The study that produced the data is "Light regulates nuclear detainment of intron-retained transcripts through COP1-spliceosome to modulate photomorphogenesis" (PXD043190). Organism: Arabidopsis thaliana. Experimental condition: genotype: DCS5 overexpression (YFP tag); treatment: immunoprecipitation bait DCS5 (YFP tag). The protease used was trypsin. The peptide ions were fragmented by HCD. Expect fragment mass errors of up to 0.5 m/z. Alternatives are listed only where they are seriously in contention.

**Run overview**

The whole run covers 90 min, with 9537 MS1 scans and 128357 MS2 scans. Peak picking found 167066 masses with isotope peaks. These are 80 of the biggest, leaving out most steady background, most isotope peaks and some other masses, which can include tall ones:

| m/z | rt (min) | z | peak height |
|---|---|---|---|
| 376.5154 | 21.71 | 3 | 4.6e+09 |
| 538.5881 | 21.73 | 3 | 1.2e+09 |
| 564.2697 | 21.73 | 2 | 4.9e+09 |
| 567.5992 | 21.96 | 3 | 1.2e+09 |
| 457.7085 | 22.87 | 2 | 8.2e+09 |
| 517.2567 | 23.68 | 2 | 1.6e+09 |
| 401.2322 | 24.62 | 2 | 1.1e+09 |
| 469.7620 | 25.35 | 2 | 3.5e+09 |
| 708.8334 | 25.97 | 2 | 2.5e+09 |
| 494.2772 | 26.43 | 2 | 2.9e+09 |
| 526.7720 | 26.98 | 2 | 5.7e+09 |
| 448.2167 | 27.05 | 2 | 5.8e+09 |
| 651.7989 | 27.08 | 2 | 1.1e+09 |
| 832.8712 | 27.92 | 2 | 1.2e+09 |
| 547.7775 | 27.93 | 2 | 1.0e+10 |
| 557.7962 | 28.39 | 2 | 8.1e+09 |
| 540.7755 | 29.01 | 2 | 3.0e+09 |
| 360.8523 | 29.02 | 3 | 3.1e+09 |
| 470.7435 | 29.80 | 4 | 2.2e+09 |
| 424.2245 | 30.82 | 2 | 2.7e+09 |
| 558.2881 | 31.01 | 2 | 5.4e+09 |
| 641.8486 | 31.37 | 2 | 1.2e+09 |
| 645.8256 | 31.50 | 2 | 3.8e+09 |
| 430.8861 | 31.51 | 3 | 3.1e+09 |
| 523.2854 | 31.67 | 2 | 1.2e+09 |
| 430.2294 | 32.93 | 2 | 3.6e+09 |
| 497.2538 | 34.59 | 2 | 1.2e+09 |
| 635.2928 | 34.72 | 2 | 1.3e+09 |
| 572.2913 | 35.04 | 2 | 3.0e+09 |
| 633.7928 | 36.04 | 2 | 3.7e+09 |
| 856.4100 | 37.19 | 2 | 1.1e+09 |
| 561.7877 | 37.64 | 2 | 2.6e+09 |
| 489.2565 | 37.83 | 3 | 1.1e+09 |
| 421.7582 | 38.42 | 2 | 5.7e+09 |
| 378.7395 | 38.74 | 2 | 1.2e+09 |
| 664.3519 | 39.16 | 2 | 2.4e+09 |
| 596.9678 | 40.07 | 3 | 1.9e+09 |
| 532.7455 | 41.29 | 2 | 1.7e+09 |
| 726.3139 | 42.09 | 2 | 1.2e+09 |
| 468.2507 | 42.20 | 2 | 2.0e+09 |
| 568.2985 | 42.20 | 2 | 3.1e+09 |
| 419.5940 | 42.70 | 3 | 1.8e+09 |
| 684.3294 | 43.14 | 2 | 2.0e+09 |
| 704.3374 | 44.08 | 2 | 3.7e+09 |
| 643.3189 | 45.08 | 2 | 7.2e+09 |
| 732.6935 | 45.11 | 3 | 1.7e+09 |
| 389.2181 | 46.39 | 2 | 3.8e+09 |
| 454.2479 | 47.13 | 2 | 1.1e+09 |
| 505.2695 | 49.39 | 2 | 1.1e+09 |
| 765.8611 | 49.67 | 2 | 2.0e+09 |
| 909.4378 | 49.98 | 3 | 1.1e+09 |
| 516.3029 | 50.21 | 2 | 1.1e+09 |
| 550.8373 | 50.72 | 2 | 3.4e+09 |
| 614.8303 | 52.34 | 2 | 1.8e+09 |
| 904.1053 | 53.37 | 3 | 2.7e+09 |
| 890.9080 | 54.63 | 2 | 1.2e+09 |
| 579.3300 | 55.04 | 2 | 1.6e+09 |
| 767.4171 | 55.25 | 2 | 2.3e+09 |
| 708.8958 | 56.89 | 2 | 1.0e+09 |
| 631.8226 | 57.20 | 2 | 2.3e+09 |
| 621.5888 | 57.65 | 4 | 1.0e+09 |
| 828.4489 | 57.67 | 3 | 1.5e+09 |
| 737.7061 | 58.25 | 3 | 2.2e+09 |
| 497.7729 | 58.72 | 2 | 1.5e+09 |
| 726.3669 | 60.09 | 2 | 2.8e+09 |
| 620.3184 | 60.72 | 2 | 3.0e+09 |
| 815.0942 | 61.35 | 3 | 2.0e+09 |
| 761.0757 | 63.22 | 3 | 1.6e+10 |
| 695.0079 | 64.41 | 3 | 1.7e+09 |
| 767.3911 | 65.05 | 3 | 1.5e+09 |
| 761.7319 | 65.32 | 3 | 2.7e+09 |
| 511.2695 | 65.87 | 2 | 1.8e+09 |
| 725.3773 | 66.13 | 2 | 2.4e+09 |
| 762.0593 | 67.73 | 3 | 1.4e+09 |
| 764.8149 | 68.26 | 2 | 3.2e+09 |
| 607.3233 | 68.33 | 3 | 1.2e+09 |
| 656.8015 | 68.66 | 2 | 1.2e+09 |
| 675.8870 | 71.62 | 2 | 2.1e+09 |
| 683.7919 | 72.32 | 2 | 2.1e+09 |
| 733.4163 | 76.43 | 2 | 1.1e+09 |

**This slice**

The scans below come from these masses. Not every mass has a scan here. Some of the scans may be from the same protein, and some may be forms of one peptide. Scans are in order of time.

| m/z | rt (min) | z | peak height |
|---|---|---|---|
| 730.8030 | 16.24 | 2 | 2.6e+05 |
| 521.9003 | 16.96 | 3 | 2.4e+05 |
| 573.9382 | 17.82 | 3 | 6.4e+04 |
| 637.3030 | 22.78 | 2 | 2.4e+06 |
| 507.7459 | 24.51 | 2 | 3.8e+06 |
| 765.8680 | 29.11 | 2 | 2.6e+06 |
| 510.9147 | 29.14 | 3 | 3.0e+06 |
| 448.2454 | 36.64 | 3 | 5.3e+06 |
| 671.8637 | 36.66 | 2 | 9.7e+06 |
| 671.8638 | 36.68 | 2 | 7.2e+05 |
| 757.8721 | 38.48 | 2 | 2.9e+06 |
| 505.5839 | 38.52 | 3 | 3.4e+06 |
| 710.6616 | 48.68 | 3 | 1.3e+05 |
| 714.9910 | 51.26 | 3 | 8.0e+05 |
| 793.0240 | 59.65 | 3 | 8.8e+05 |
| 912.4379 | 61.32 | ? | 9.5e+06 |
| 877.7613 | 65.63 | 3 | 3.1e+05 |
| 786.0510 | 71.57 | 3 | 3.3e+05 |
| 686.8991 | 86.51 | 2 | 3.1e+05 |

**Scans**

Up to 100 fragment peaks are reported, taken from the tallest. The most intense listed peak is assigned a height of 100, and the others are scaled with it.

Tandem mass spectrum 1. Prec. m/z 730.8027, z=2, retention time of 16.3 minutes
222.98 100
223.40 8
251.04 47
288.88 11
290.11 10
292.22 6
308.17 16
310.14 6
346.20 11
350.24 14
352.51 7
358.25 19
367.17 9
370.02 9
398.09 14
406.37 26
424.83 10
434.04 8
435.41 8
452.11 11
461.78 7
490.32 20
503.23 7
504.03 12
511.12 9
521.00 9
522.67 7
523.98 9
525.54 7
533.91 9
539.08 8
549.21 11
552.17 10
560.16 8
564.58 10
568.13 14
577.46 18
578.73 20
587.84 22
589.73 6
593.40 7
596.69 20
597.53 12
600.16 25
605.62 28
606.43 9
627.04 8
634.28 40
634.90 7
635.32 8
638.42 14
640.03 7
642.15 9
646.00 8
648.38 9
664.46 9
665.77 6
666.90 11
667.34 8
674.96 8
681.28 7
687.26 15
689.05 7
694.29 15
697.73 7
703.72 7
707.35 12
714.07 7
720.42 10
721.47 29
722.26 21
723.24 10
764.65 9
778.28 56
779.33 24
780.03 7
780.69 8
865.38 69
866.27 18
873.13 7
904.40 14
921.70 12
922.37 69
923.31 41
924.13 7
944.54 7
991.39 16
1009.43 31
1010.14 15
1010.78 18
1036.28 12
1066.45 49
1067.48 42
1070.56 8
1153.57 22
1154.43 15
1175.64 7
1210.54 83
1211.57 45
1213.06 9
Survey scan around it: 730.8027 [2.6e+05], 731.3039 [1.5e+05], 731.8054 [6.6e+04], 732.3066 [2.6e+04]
ID: SYGSGSGSGSGSGSGNR (99%)
Source protein: 29 kDa ribonucleoprotein, chloroplastic (CP29A, Q43349)
Assigned peaks:
mz,ion
222.98,a2
251.04,b2
308.17,b3
346.20,y3
367.17,a4
434.04,b5-H2O
452.11,b5
461.78,y11++
490.32,y5
511.12,a6
533.91,y13++
539.08,b6
560.16,y6-NH3
577.46,y6 or y14++
634.28,y7
687.26,y16++
721.47,y8
778.28,y9
779.33,y9 isotope
865.38,y10
904.40,y11-H2O
922.37,y11
923.31,y11 isotope
991.39,y12-H2O
1009.43,y12
1066.45,y13
1153.57,y14
1210.54,y15
1211.57,y15 isotope

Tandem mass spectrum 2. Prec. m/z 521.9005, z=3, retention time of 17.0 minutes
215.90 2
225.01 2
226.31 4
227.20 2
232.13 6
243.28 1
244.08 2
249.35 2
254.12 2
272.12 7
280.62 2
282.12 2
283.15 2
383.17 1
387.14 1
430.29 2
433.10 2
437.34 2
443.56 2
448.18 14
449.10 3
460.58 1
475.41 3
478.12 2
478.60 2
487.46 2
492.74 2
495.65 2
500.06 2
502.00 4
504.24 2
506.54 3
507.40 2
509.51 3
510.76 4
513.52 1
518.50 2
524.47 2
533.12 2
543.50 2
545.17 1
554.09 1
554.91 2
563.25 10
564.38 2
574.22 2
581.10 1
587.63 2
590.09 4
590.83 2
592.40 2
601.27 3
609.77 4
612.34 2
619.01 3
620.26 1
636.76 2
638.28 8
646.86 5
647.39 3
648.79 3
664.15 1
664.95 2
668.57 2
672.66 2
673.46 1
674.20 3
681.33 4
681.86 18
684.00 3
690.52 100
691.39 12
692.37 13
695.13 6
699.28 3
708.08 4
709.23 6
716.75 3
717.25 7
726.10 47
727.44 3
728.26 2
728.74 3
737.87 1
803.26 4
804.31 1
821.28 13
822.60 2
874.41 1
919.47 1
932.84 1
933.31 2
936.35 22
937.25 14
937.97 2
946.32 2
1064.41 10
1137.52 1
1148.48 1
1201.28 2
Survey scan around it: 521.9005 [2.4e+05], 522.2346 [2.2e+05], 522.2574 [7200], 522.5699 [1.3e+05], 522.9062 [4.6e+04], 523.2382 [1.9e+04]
ID: LASGGNKDEEDSEGR (99%)
Source protein: Ankyrin repeat domain-containing protein 2A (AKR2A, Q9SAR5) (or a close relative)
Assigned peaks:
mz,ion
232.13,y2
254.12,b3-H2O
272.12,b3
448.18,y4
449.10,y4 isotope
563.25,y5
564.38,y5 isotope
646.86,y12++
674.20,y6-H2O
690.52,y13++
692.37,y6
726.10,y14++
803.26,y7-H2O
804.31,y7-H2O isotope
821.28,y7
936.35,y8
937.25,y8 isotope
1064.41,y9

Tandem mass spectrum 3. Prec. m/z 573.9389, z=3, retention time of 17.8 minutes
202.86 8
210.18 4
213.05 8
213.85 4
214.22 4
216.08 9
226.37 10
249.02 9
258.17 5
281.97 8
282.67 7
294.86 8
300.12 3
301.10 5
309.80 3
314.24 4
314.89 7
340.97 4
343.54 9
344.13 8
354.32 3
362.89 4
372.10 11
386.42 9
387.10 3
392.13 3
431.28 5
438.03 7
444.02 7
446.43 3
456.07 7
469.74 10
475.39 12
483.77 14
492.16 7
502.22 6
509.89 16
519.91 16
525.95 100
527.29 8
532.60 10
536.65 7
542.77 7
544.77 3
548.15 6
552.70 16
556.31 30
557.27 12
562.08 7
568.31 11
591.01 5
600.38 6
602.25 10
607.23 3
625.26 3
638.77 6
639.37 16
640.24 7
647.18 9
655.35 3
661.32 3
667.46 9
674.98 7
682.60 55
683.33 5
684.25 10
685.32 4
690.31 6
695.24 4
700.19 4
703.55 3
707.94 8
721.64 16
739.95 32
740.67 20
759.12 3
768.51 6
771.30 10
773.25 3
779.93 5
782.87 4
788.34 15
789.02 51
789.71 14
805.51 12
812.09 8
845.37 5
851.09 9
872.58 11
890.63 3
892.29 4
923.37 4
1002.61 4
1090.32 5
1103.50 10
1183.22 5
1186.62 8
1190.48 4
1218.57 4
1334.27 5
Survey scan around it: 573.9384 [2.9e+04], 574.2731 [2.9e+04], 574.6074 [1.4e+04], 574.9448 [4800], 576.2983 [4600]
ID: GSPDSSSTETSKPSPQK (99%)
Source protein: Zinc finger protein BRUTUS (BTS, Q8LPQ5)
Assigned peaks:
mz,ion
372.10,y3
386.42,y7++
444.02,b5
475.39,b10++
509.89,b11-H2O++
525.95,y15+++
556.31,y5
557.27,y5 isotope
638.77,y12++
674.98,b14++
682.60,y13++
684.25,y6
685.32,y6 isotope
739.95,y14++
771.30,y7
788.34,y15++
872.58,y8

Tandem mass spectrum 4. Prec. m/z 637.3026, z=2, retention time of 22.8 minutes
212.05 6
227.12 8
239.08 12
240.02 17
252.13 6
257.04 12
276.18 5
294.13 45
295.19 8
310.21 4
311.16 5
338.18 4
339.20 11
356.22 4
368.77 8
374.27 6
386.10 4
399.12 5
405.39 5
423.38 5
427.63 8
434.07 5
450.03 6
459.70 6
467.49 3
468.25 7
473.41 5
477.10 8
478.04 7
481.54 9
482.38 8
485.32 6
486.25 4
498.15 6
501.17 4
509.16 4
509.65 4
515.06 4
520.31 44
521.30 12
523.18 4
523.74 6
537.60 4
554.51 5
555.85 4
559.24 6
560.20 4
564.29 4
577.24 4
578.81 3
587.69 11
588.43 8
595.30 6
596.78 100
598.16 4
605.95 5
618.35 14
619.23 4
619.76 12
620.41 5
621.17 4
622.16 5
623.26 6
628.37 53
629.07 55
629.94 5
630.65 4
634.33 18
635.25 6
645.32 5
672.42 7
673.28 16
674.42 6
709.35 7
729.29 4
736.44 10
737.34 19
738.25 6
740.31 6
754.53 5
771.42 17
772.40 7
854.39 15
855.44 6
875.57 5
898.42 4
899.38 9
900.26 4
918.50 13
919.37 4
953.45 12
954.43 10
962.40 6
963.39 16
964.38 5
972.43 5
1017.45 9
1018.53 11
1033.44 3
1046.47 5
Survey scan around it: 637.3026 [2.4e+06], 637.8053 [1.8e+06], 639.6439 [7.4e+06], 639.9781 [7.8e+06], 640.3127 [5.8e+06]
ID: QQVM[Oxidation]HNPEFK (99%)
Source protein: Ankyrin repeat domain-containing protein 2A (AKR2A, Q9SAR5)
Assigned peaks:
mz,ion
239.08,b2-H2O
240.02,b2-NH3
257.04,b2
276.18,y2-H2O
294.13,y2
338.18,b3-H2O
339.20,b3-NH3
356.22,b3
423.38,y3
485.32,b4-H2O
520.31,y4
521.30,y4 isotope
623.26,b5-NH3
628.37,precursor-H2O++
634.33,y5
635.25,y5 isotope
737.34,b6-NH3
738.25,b6-NH3 isotope
771.42,y6
772.40,y6 isotope
918.50,y7
919.37,y7 isotope
962.40,b8-H2O
963.39,b8-NH3
964.38,b8-NH3 isotope
1017.45,y8

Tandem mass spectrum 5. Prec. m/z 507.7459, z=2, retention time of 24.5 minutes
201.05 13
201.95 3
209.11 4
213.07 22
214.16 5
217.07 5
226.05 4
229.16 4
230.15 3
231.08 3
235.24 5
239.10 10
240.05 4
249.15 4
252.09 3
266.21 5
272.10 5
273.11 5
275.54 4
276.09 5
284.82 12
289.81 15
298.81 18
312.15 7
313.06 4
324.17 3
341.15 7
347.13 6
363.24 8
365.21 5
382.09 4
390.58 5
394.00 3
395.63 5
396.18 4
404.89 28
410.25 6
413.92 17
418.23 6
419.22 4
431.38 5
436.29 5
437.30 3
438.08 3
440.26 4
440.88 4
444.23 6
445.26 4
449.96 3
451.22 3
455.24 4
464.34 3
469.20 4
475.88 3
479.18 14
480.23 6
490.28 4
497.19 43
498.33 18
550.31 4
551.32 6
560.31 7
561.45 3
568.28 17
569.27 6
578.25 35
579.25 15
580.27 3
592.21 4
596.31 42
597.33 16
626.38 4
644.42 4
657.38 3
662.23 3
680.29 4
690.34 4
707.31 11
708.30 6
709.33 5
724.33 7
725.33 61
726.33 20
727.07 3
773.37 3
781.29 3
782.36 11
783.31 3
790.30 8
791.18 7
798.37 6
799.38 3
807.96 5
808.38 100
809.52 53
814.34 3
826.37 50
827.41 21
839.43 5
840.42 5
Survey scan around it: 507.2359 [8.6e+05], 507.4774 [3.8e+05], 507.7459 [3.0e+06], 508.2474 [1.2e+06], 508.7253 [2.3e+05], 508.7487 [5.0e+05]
ID: HTGNSVETVA (98%)
Source protein: ATP-dependent Clp protease proteolytic subunit-related protein 3, chloroplastic (CLPR3, Q8L770)
Assigned peaks:
mz,ion
239.10,b2
298.81,b6++
363.24,b7++
410.25,b4
413.92,b8++
419.22,y4
479.18,b5-H2O
497.19,b5
498.33,b5 isotope
568.28,a6
578.25,b6-H2O
596.31,b6
597.33,b6 isotope
707.31,b7-H2O
725.33,b7
726.33,b7 isotope
808.38,b8-H2O
809.52,b8-H2O isotope
826.37,b8
827.41,b8 isotope

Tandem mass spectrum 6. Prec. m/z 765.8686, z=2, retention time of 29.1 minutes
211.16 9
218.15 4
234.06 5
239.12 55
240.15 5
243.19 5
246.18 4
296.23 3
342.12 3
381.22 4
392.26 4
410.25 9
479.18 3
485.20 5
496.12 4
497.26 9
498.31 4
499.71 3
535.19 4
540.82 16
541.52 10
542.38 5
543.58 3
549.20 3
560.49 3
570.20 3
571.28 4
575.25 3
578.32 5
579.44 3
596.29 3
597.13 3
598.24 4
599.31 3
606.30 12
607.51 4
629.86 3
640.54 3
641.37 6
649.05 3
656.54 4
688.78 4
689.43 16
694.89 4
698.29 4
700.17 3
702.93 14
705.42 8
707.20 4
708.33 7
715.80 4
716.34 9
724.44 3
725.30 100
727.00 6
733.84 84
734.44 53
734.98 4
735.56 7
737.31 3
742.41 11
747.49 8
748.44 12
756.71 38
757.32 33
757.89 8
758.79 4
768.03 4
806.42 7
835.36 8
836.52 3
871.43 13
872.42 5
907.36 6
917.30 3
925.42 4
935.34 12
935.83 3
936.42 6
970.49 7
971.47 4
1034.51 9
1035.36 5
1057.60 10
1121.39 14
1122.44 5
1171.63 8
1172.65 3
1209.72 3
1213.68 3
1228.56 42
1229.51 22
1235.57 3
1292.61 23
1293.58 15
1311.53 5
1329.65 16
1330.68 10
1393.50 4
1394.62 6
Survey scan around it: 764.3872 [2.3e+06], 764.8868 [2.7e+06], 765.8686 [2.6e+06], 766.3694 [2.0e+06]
Compared with scan 5, the neutral mass is about 516.25 Da heavier. The peaks in common include that scan's b2, b4, b5, b6 and b7. Moved by the same mass: scan 5's y4 to 935.34 (y8 here).
ID: HTGNSVETVANVM[Oxidation]R (99%)
Source protein: ATP-dependent Clp protease proteolytic subunit-related protein 3, chloroplastic (CLPR3, Q8L770)
Assigned peaks:
mz,ion
211.16,a2
239.12,b2
296.23,b3
410.25,b4
479.18,b5-H2O
497.26,b5
498.31,b5 isotope
535.19,y4
578.32,b6-H2O
596.29,b6
606.30,y5
705.42,y6
707.20,b7-H2O
708.33,b7-NH3
725.30,b7
756.71,precursor-H2O++
806.42,y7
907.36,b9-H2O
925.42,b9
935.34,y8
1034.51,y9
1035.36,y9 isotope
1235.57,y11
1292.61,y12
1293.58,y12 isotope

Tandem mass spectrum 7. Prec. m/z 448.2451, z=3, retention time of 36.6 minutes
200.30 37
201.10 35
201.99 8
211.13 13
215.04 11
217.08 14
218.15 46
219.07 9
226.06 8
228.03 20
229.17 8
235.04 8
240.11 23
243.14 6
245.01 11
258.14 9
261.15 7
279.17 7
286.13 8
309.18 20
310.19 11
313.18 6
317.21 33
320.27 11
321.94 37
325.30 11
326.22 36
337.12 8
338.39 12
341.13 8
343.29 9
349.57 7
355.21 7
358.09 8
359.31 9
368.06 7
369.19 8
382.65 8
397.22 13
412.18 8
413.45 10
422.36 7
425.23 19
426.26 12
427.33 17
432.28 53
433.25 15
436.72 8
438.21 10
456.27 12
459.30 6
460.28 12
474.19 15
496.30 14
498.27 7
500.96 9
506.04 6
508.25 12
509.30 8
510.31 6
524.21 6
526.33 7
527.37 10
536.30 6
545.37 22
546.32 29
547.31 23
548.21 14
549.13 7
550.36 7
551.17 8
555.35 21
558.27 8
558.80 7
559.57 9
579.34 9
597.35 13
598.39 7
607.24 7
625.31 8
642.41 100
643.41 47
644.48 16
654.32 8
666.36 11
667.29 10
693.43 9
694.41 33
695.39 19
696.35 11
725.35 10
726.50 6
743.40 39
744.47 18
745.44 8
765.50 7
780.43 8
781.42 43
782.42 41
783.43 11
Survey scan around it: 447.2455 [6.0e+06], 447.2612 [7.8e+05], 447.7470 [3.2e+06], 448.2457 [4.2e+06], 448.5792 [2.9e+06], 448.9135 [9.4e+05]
ID: NLDEKTPIDVAK (99%)
Source protein: Ankyrin repeat domain-containing protein 2A (AKR2A, Q9SAR5)
Assigned peaks:
mz,ion
211.13,b2-NH3
218.15,y2
317.21,y3
321.94,y6++
432.28,y4
433.25,y4 isotope
456.27,b8++
500.96,y9++
545.37,y5
558.27,y10++
642.41,y6
643.41,y6 isotope
743.40,y7
744.47,y7 isotope
780.43,b7-H2O

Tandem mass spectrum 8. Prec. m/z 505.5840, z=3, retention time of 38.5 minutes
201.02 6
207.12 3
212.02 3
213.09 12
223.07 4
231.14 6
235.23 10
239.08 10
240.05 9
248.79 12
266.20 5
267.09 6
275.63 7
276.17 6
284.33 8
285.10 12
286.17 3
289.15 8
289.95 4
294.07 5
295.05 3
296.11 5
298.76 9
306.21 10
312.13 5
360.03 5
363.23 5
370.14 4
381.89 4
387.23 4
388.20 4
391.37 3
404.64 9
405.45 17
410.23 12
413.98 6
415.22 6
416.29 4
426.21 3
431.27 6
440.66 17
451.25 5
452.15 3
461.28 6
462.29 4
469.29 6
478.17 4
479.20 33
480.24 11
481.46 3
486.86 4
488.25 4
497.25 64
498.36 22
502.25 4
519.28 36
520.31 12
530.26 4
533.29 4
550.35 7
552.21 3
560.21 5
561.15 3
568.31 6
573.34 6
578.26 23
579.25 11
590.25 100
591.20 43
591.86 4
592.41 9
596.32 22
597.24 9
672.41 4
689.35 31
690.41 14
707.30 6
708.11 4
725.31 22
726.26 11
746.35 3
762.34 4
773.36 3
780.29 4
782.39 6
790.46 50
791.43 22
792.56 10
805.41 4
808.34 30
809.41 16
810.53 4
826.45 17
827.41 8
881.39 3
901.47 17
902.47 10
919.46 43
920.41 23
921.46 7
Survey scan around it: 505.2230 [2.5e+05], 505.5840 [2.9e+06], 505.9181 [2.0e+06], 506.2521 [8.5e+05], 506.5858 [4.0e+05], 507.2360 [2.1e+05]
Against scan 6, the neutral mass is about 15.99 Da lighter. Shared peaks include that scan's b2, b3, b4, b5, b6 and b7. Moved by the same mass: scan 6's y4 to 519.28, y5 to 590.25, y6 to 689.35, y7 to 790.46, y8 to 919.46.
ID: HTGNSVETVANVMR (99%)
Source protein: ATP-dependent Clp protease proteolytic subunit-related protein 3, chloroplastic (CLPR3, Q8L770)
Assigned peaks:
mz,ion
239.08,b2
289.15,y2-NH3
296.11,b3
298.76,b6++
306.21,y2
363.23,b7++
410.23,b4
479.20,b5-H2O
497.25,b5
498.36,b5 isotope
519.28,y4
520.31,y4 isotope
573.34,y5-NH3
578.26,b6-H2O
590.25,y5
591.20,y5 isotope
596.32,b6
597.24,b6 isotope
672.41,y6-NH3
689.35,y6
690.41,y6 isotope
725.31,b7
726.26,b7 isotope
790.46,y7
791.43,y7 isotope
808.34,b8-H2O
809.41,b8-H2O isotope
826.45,b8
827.41,b8 isotope
901.47,y8-H2O
902.47,y8-H2O isotope
919.46,y8
920.41,y8 isotope

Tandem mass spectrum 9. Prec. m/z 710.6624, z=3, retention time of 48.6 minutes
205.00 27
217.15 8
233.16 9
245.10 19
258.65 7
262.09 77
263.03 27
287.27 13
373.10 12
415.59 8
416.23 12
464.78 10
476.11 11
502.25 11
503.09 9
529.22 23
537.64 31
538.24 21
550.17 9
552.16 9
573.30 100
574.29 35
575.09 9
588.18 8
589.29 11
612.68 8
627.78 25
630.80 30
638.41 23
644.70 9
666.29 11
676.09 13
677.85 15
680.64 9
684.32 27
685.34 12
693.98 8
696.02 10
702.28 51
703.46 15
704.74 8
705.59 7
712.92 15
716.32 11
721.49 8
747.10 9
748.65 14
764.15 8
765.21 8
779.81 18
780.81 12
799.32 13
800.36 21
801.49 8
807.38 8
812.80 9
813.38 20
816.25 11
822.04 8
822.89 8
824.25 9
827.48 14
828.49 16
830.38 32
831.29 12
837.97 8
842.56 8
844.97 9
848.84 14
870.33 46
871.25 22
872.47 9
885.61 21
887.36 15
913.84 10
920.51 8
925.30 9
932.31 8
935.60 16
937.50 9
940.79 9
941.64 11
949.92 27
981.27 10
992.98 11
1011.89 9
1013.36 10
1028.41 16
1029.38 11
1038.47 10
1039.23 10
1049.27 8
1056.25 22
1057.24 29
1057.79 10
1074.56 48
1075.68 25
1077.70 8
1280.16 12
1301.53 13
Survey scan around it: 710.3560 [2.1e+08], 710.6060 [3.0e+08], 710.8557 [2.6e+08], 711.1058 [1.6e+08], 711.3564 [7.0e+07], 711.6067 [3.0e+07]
ID: TMQDHADAWPFKEPVDSR (99%)
Source protein: Histone acetyltransferase GCN5 (HAG1, Q9AR19)
Assigned peaks:
mz,ion
233.16,b2
245.10,y2-NH3
262.09,y2
287.27,y5++
476.11,b4
537.64,y9++
573.30,y5
574.29,y5 isotope
630.80,y10++
666.29,y11++ or b6-H2O
684.32,b6 or y6-H2O
702.28,y6
703.46,y6 isotope
704.74,precursor-H2O+++
779.81,b13++
799.32,b7
813.38,y7-NH3
830.38,y7
831.29,y7 isotope
870.33,b8
871.25,b8 isotope
885.61,y15++
949.92,y16++
1074.56,y9
1075.68,y9 isotope

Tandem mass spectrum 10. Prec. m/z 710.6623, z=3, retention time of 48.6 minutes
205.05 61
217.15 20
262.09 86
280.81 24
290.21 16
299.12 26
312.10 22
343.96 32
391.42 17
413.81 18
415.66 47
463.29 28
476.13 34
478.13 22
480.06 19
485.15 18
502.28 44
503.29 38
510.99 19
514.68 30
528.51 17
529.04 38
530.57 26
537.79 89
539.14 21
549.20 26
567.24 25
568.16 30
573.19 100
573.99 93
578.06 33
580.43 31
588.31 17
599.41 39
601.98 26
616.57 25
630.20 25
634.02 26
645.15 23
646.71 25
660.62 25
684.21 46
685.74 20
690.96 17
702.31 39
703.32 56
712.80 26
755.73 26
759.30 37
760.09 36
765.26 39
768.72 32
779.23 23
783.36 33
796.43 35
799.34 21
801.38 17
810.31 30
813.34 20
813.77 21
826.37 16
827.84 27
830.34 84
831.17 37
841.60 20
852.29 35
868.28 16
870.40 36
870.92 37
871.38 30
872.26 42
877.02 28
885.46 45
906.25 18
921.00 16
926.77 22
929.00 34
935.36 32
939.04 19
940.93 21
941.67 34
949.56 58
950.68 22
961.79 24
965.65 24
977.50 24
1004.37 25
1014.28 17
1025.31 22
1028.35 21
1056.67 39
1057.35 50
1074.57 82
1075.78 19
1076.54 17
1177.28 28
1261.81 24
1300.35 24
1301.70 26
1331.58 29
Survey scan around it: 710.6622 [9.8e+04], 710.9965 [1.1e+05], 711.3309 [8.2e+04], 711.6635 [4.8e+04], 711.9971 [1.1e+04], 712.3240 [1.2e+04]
Same precursor as scan 9 and at about the same time. Recurring here: scan 9's y2, y5, y6, y7, y9, y9++, y15++ and y16++.
ID: TMQDHADAWPFKEPVDSR (99%)
Source protein: Histone acetyltransferase GCN5 (HAG1, Q9AR19)
Assigned peaks:
mz,ion
205.05,a2
262.09,y2
476.13,y4 or b4
529.04,b9++
537.79,y9++
573.19,y5
684.21,b6
702.31,y6
759.30,y13++
779.23,b13++
799.34,b7
813.34,y7-NH3
827.84,b14++ or y14++
830.34,y7
831.17,y7 isotope
870.40,b8
885.46,y15++
935.36,b16++
949.56,y16++
977.50,y8
1074.57,y9
1300.35,b11
1331.58,y11

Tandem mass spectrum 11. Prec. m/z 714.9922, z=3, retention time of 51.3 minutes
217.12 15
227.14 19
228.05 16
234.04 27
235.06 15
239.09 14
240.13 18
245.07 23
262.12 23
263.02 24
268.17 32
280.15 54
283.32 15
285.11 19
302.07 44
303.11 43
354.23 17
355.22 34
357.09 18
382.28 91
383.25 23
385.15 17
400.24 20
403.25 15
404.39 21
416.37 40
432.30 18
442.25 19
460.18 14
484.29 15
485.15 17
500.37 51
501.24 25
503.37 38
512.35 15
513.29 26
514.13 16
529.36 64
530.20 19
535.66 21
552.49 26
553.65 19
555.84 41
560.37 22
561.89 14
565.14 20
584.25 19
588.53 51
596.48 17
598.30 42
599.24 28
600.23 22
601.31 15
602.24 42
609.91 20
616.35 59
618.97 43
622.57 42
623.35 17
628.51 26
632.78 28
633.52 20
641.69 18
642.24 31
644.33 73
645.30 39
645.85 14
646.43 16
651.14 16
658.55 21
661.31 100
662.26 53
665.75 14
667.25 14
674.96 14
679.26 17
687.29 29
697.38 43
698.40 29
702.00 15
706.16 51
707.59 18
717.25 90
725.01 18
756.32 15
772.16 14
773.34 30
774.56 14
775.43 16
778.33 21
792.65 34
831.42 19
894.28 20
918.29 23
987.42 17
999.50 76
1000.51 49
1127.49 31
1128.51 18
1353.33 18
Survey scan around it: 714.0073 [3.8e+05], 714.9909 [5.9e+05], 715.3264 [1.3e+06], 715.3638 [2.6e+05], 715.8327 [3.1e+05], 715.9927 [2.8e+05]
ID: SSKPESASGSSTSSAMPGLNFN (99%)
Source protein: Ankyrin repeat domain-containing protein 2A (AKR2A, Q9SAR5)
Assigned peaks:
mz,ion
262.12,y2-H2O
280.15,y2
400.24,b4
416.37,b9++
503.37,b11++
529.36,b5
530.20,b5 isotope
598.30,b6-H2O
616.35,b6
661.31,y6
662.26,y6 isotope
687.29,b7
831.42,b9
987.42,b11-H2O

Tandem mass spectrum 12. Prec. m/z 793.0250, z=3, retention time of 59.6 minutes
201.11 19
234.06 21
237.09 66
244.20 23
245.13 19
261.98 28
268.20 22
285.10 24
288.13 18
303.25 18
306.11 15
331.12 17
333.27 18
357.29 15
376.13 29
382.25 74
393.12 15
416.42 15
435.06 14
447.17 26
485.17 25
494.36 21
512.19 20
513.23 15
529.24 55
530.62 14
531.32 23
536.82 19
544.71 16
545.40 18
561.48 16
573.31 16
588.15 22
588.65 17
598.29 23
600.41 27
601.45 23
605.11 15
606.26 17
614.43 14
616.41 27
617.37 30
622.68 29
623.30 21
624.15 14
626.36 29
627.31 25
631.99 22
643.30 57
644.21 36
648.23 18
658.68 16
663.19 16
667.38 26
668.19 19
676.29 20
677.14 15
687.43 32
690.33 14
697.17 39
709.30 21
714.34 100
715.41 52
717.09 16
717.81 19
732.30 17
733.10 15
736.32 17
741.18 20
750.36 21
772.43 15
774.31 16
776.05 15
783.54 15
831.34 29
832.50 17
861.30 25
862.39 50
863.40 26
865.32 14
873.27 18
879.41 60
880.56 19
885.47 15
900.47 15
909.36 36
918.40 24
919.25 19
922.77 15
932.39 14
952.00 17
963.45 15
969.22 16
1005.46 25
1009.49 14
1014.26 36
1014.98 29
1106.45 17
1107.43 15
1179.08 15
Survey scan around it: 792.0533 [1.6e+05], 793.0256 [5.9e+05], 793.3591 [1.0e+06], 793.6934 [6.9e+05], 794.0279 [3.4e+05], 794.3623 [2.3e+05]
Against scan 11, the neutral mass is about 234.10 Da heavier. The peaks in common include scan 11's b5, b7, b9 and b9++.
ID: SSKPESASGSSTSSAM[Oxidation]PGLNFNAF (99%)
Source protein: Ankyrin repeat domain-containing protein 2A (AKR2A, Q9SAR5)
Assigned peaks:
mz,ion
237.09,y2
285.10,b3-H2O
382.25,b4-H2O
416.42,b9++
512.19,b5-NH3
529.24,b5
598.29,b6-H2O
676.29,b15++
687.43,b7
774.31,b8
831.34,b9
832.50,b9 isotope
862.39,y8-NH3
863.40,y8-NH3 isotope
879.41,y8
880.56,y8 isotope
918.40,b10
1005.46,b11
1014.26,b21++
1106.45,b12 or b23++

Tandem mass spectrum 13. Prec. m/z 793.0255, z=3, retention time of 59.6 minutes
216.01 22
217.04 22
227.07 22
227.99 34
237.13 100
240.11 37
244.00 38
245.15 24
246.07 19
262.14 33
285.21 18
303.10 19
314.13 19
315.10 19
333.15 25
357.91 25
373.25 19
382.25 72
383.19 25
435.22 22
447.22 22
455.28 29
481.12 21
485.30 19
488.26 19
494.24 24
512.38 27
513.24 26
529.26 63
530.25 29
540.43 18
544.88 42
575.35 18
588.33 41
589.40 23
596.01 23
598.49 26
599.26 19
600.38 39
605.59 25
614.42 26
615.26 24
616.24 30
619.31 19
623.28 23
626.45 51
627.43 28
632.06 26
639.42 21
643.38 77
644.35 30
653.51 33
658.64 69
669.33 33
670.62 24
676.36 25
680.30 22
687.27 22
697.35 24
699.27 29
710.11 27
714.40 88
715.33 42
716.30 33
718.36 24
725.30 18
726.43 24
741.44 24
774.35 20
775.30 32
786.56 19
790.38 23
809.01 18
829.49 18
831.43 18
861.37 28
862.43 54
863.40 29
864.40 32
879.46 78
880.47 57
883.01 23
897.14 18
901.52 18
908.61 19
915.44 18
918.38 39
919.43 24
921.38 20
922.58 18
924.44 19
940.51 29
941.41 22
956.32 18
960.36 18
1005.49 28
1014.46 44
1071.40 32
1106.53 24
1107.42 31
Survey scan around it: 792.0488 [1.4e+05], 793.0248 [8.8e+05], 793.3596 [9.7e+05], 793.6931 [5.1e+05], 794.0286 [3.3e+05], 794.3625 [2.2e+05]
Same precursor as scan 12 and at about the same time. Recurring here: that scan's b7, b8, b9, b10, b11, b15++, y2 and y8.
ID: SSKPESASGSSTSSAM[Oxidation]PGLNFNAF (99%)
Source protein: Ankyrin repeat domain-containing protein 2A (AKR2A, Q9SAR5)
Assigned peaks:
mz,ion
237.13,y2
303.10,b3
333.15,y3-H2O
382.25,b4-H2O
383.19,b4-H2O isotope
529.26,b5
530.25,b5 isotope
616.24,b6
669.33,b7-H2O
676.36,b15++
687.27,b7
725.30,y6
774.35,b8
831.43,b9
879.46,y8
880.47,y8 isotope
918.38,b10
919.43,b10 isotope
940.51,b20++
1005.49,b11
1071.40,b22++
1106.53,b12 or b23++

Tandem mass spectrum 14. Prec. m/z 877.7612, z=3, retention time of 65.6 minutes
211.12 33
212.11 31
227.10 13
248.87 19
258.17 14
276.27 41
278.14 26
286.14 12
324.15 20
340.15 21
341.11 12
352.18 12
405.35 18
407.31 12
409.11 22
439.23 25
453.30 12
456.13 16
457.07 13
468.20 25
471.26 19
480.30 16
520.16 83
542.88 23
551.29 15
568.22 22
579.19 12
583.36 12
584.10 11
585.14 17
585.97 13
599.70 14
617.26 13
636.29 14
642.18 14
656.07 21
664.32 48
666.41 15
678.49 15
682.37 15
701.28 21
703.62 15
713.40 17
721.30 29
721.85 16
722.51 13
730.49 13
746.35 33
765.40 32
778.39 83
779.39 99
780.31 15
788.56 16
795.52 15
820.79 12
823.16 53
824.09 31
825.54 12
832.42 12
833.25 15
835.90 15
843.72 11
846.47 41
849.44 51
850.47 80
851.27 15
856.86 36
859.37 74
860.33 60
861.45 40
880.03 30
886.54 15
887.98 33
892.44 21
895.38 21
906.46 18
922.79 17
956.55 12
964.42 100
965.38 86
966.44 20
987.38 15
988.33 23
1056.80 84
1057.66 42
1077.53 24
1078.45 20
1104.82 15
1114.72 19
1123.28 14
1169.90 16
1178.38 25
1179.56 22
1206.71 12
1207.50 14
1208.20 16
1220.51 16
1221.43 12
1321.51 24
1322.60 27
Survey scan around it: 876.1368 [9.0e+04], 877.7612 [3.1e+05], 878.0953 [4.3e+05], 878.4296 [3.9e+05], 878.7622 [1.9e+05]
ID: M[Oxidation]KEDPELKPILDEIDAGGPSAMMK (99%)
Source protein: Ankyrin repeat domain-containing protein 2A (AKR2A, Q9SAR5)
Assigned peaks:
mz,ion
258.17,b2-H2O
276.27,b2
278.14,y2
409.11,y3
480.30,y4
520.16,b4
542.88,b9++
617.26,b5
656.07,b11++
664.32,y6
713.40,b12++
721.30,y7
746.35,b6
778.39,y8
823.16,y16++
825.54,b14-H2O++
832.42,y9-NH3
849.44,y9
859.37,b7
892.44,b15++
964.42,y10
1056.80,y20++
1077.53,y11
1078.45,y11 isotope
1321.51,y13

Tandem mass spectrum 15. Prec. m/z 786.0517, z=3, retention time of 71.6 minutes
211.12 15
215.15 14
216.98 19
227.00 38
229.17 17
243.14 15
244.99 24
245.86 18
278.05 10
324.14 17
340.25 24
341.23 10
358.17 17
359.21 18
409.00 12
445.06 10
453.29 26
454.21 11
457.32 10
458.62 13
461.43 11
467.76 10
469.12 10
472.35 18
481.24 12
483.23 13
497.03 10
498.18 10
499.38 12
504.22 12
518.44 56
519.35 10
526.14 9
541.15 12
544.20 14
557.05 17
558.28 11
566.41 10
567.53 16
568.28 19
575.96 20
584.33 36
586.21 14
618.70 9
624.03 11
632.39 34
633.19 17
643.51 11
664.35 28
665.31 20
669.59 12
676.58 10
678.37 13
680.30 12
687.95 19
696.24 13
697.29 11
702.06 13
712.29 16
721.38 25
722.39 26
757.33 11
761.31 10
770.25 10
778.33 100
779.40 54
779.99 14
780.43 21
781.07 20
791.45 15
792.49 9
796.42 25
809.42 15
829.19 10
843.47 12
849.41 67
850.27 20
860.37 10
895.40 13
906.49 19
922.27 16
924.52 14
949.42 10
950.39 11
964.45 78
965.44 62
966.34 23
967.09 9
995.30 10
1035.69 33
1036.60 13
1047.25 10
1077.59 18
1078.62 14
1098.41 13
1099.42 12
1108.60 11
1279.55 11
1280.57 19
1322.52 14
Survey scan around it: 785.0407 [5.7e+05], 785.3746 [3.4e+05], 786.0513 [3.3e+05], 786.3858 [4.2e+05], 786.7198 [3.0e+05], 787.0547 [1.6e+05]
Against scan 14, the neutral mass is about 275.13 Da lighter. Shared peaks include that scan's y6, y7, y8, y9, y10 and y11. Shifted by that mass, divided by the ion's charge: scan 14's b7 to 584.33 (b5 here), b11++ to 518.44 (b9++ here), b12++ to 575.96 (b10++ here).
ID: EDPELKPILDEIDAGGPSAMMK (99%)
Source protein: Ankyrin repeat domain-containing protein 2A (AKR2A, Q9SAR5)
Assigned peaks:
mz,ion
227.00,b2-H2O
324.14,b3-H2O
518.44,b9++
575.96,b10++
584.33,b5
664.35,y6
712.29,b6
721.38,y7
778.33,y8
779.40,y8 isotope
791.45,b7-H2O
792.49,b7-H2O isotope
809.42,b7
849.41,y9
850.27,y9 isotope
895.40,b17++
964.45,y10
1035.69,b9
1036.60,b9 isotope
1077.59,y11
1078.62,y11 isotope

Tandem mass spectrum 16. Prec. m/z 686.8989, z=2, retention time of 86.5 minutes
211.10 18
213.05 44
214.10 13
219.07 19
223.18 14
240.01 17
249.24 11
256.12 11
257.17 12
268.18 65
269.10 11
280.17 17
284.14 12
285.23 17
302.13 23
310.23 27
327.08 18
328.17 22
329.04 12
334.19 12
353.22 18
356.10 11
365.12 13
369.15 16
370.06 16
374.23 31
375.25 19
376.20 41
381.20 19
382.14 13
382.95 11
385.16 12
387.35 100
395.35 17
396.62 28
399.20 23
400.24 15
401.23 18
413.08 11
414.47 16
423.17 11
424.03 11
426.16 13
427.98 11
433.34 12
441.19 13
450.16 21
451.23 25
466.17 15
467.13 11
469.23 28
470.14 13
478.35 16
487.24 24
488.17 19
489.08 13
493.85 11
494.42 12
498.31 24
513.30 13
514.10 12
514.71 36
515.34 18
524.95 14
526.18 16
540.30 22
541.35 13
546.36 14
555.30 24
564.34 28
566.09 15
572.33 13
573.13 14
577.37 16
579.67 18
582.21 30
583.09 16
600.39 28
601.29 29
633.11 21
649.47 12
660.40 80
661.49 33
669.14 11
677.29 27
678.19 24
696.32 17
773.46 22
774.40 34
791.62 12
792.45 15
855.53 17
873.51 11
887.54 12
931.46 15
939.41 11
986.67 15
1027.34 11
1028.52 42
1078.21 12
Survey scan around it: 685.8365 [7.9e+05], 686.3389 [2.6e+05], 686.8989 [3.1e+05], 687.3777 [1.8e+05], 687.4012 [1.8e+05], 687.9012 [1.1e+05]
ID: IVYIGMPLVPAVT (80%)
Source protein: ATP-dependent Clp protease proteolytic subunit-related protein 3, chloroplastic (CLPR3, Q8L770), if the peptide is right
Assigned peaks:
mz,ion
213.05,b2
219.07,y2
376.20,b3
387.35,y4
546.36,b5
677.29,b6
696.32,y7
774.40,b7
887.54,b8
986.67,b9

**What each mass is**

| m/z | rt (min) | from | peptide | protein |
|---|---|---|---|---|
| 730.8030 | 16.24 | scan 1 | SYGSGSGSGSGSGSGNR | CP29A |
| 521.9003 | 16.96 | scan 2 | LASGGNKDEEDSEGR | AKR2A (or a close relative) |
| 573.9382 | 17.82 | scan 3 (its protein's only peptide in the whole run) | GSPDSSSTETSKPSPQK | BTS (rests on one peptide) |
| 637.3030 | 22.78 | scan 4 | QQVM[Oxidation]HNPEFK | AKR2A |
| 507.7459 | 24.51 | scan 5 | HTGNSVETVA | CLPR3 |
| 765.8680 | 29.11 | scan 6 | HTGNSVETVANVM[Oxidation]R | CLPR3 |
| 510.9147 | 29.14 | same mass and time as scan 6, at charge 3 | HTGNSVETVANVM[Oxidation]R | CLPR3 |
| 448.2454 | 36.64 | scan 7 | NLDEKTPIDVAK | AKR2A |
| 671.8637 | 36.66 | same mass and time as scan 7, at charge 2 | NLDEKTPIDVAK | AKR2A |
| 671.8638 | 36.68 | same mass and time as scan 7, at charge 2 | NLDEKTPIDVAK | AKR2A |
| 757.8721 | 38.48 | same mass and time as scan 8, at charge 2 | HTGNSVETVANVMR | CLPR3 |
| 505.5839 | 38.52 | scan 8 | HTGNSVETVANVMR | CLPR3 |
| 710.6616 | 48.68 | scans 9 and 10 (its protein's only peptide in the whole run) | TMQDHADAWPFKEPVDSR | HAG1 (rests on one peptide) |
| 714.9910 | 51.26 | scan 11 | SSKPESASGSSTSSAMPGLNFN | AKR2A |
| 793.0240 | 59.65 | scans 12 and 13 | SSKPESASGSSTSSAM[Oxidation]PGLNFNAF | AKR2A |
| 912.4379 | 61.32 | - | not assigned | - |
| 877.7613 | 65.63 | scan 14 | M[Oxidation]KEDPELKPILDEIDAGGPSAMMK | AKR2A |
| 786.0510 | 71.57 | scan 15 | EDPELKPILDEIDAGGPSAMMK | AKR2A |
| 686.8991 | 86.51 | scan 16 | IVYIGMPLVPAVT (uncertain) | CLPR3, if the peptide is right |

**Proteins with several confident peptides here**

- Scans 2, 4, 7, 11, 12, 13, 14 and 15: 7 peptides of Ankyrin repeat domain-containing protein 2A (AKR2A, Q9SAR5). These scans cover residues 24-47, 107-116, 155-178, 238-252 and 314-325 of its 342 residues. 1 of the peptides could also come from a close relative.
- Scans 5, 6 and 8: 2 peptides of ATP-dependent Clp protease proteolytic subunit-related protein 3, chloroplastic (CLPR3, Q8L770). These scans cover residues 270-283 of its 330 residues. Scan 16 may belong here too.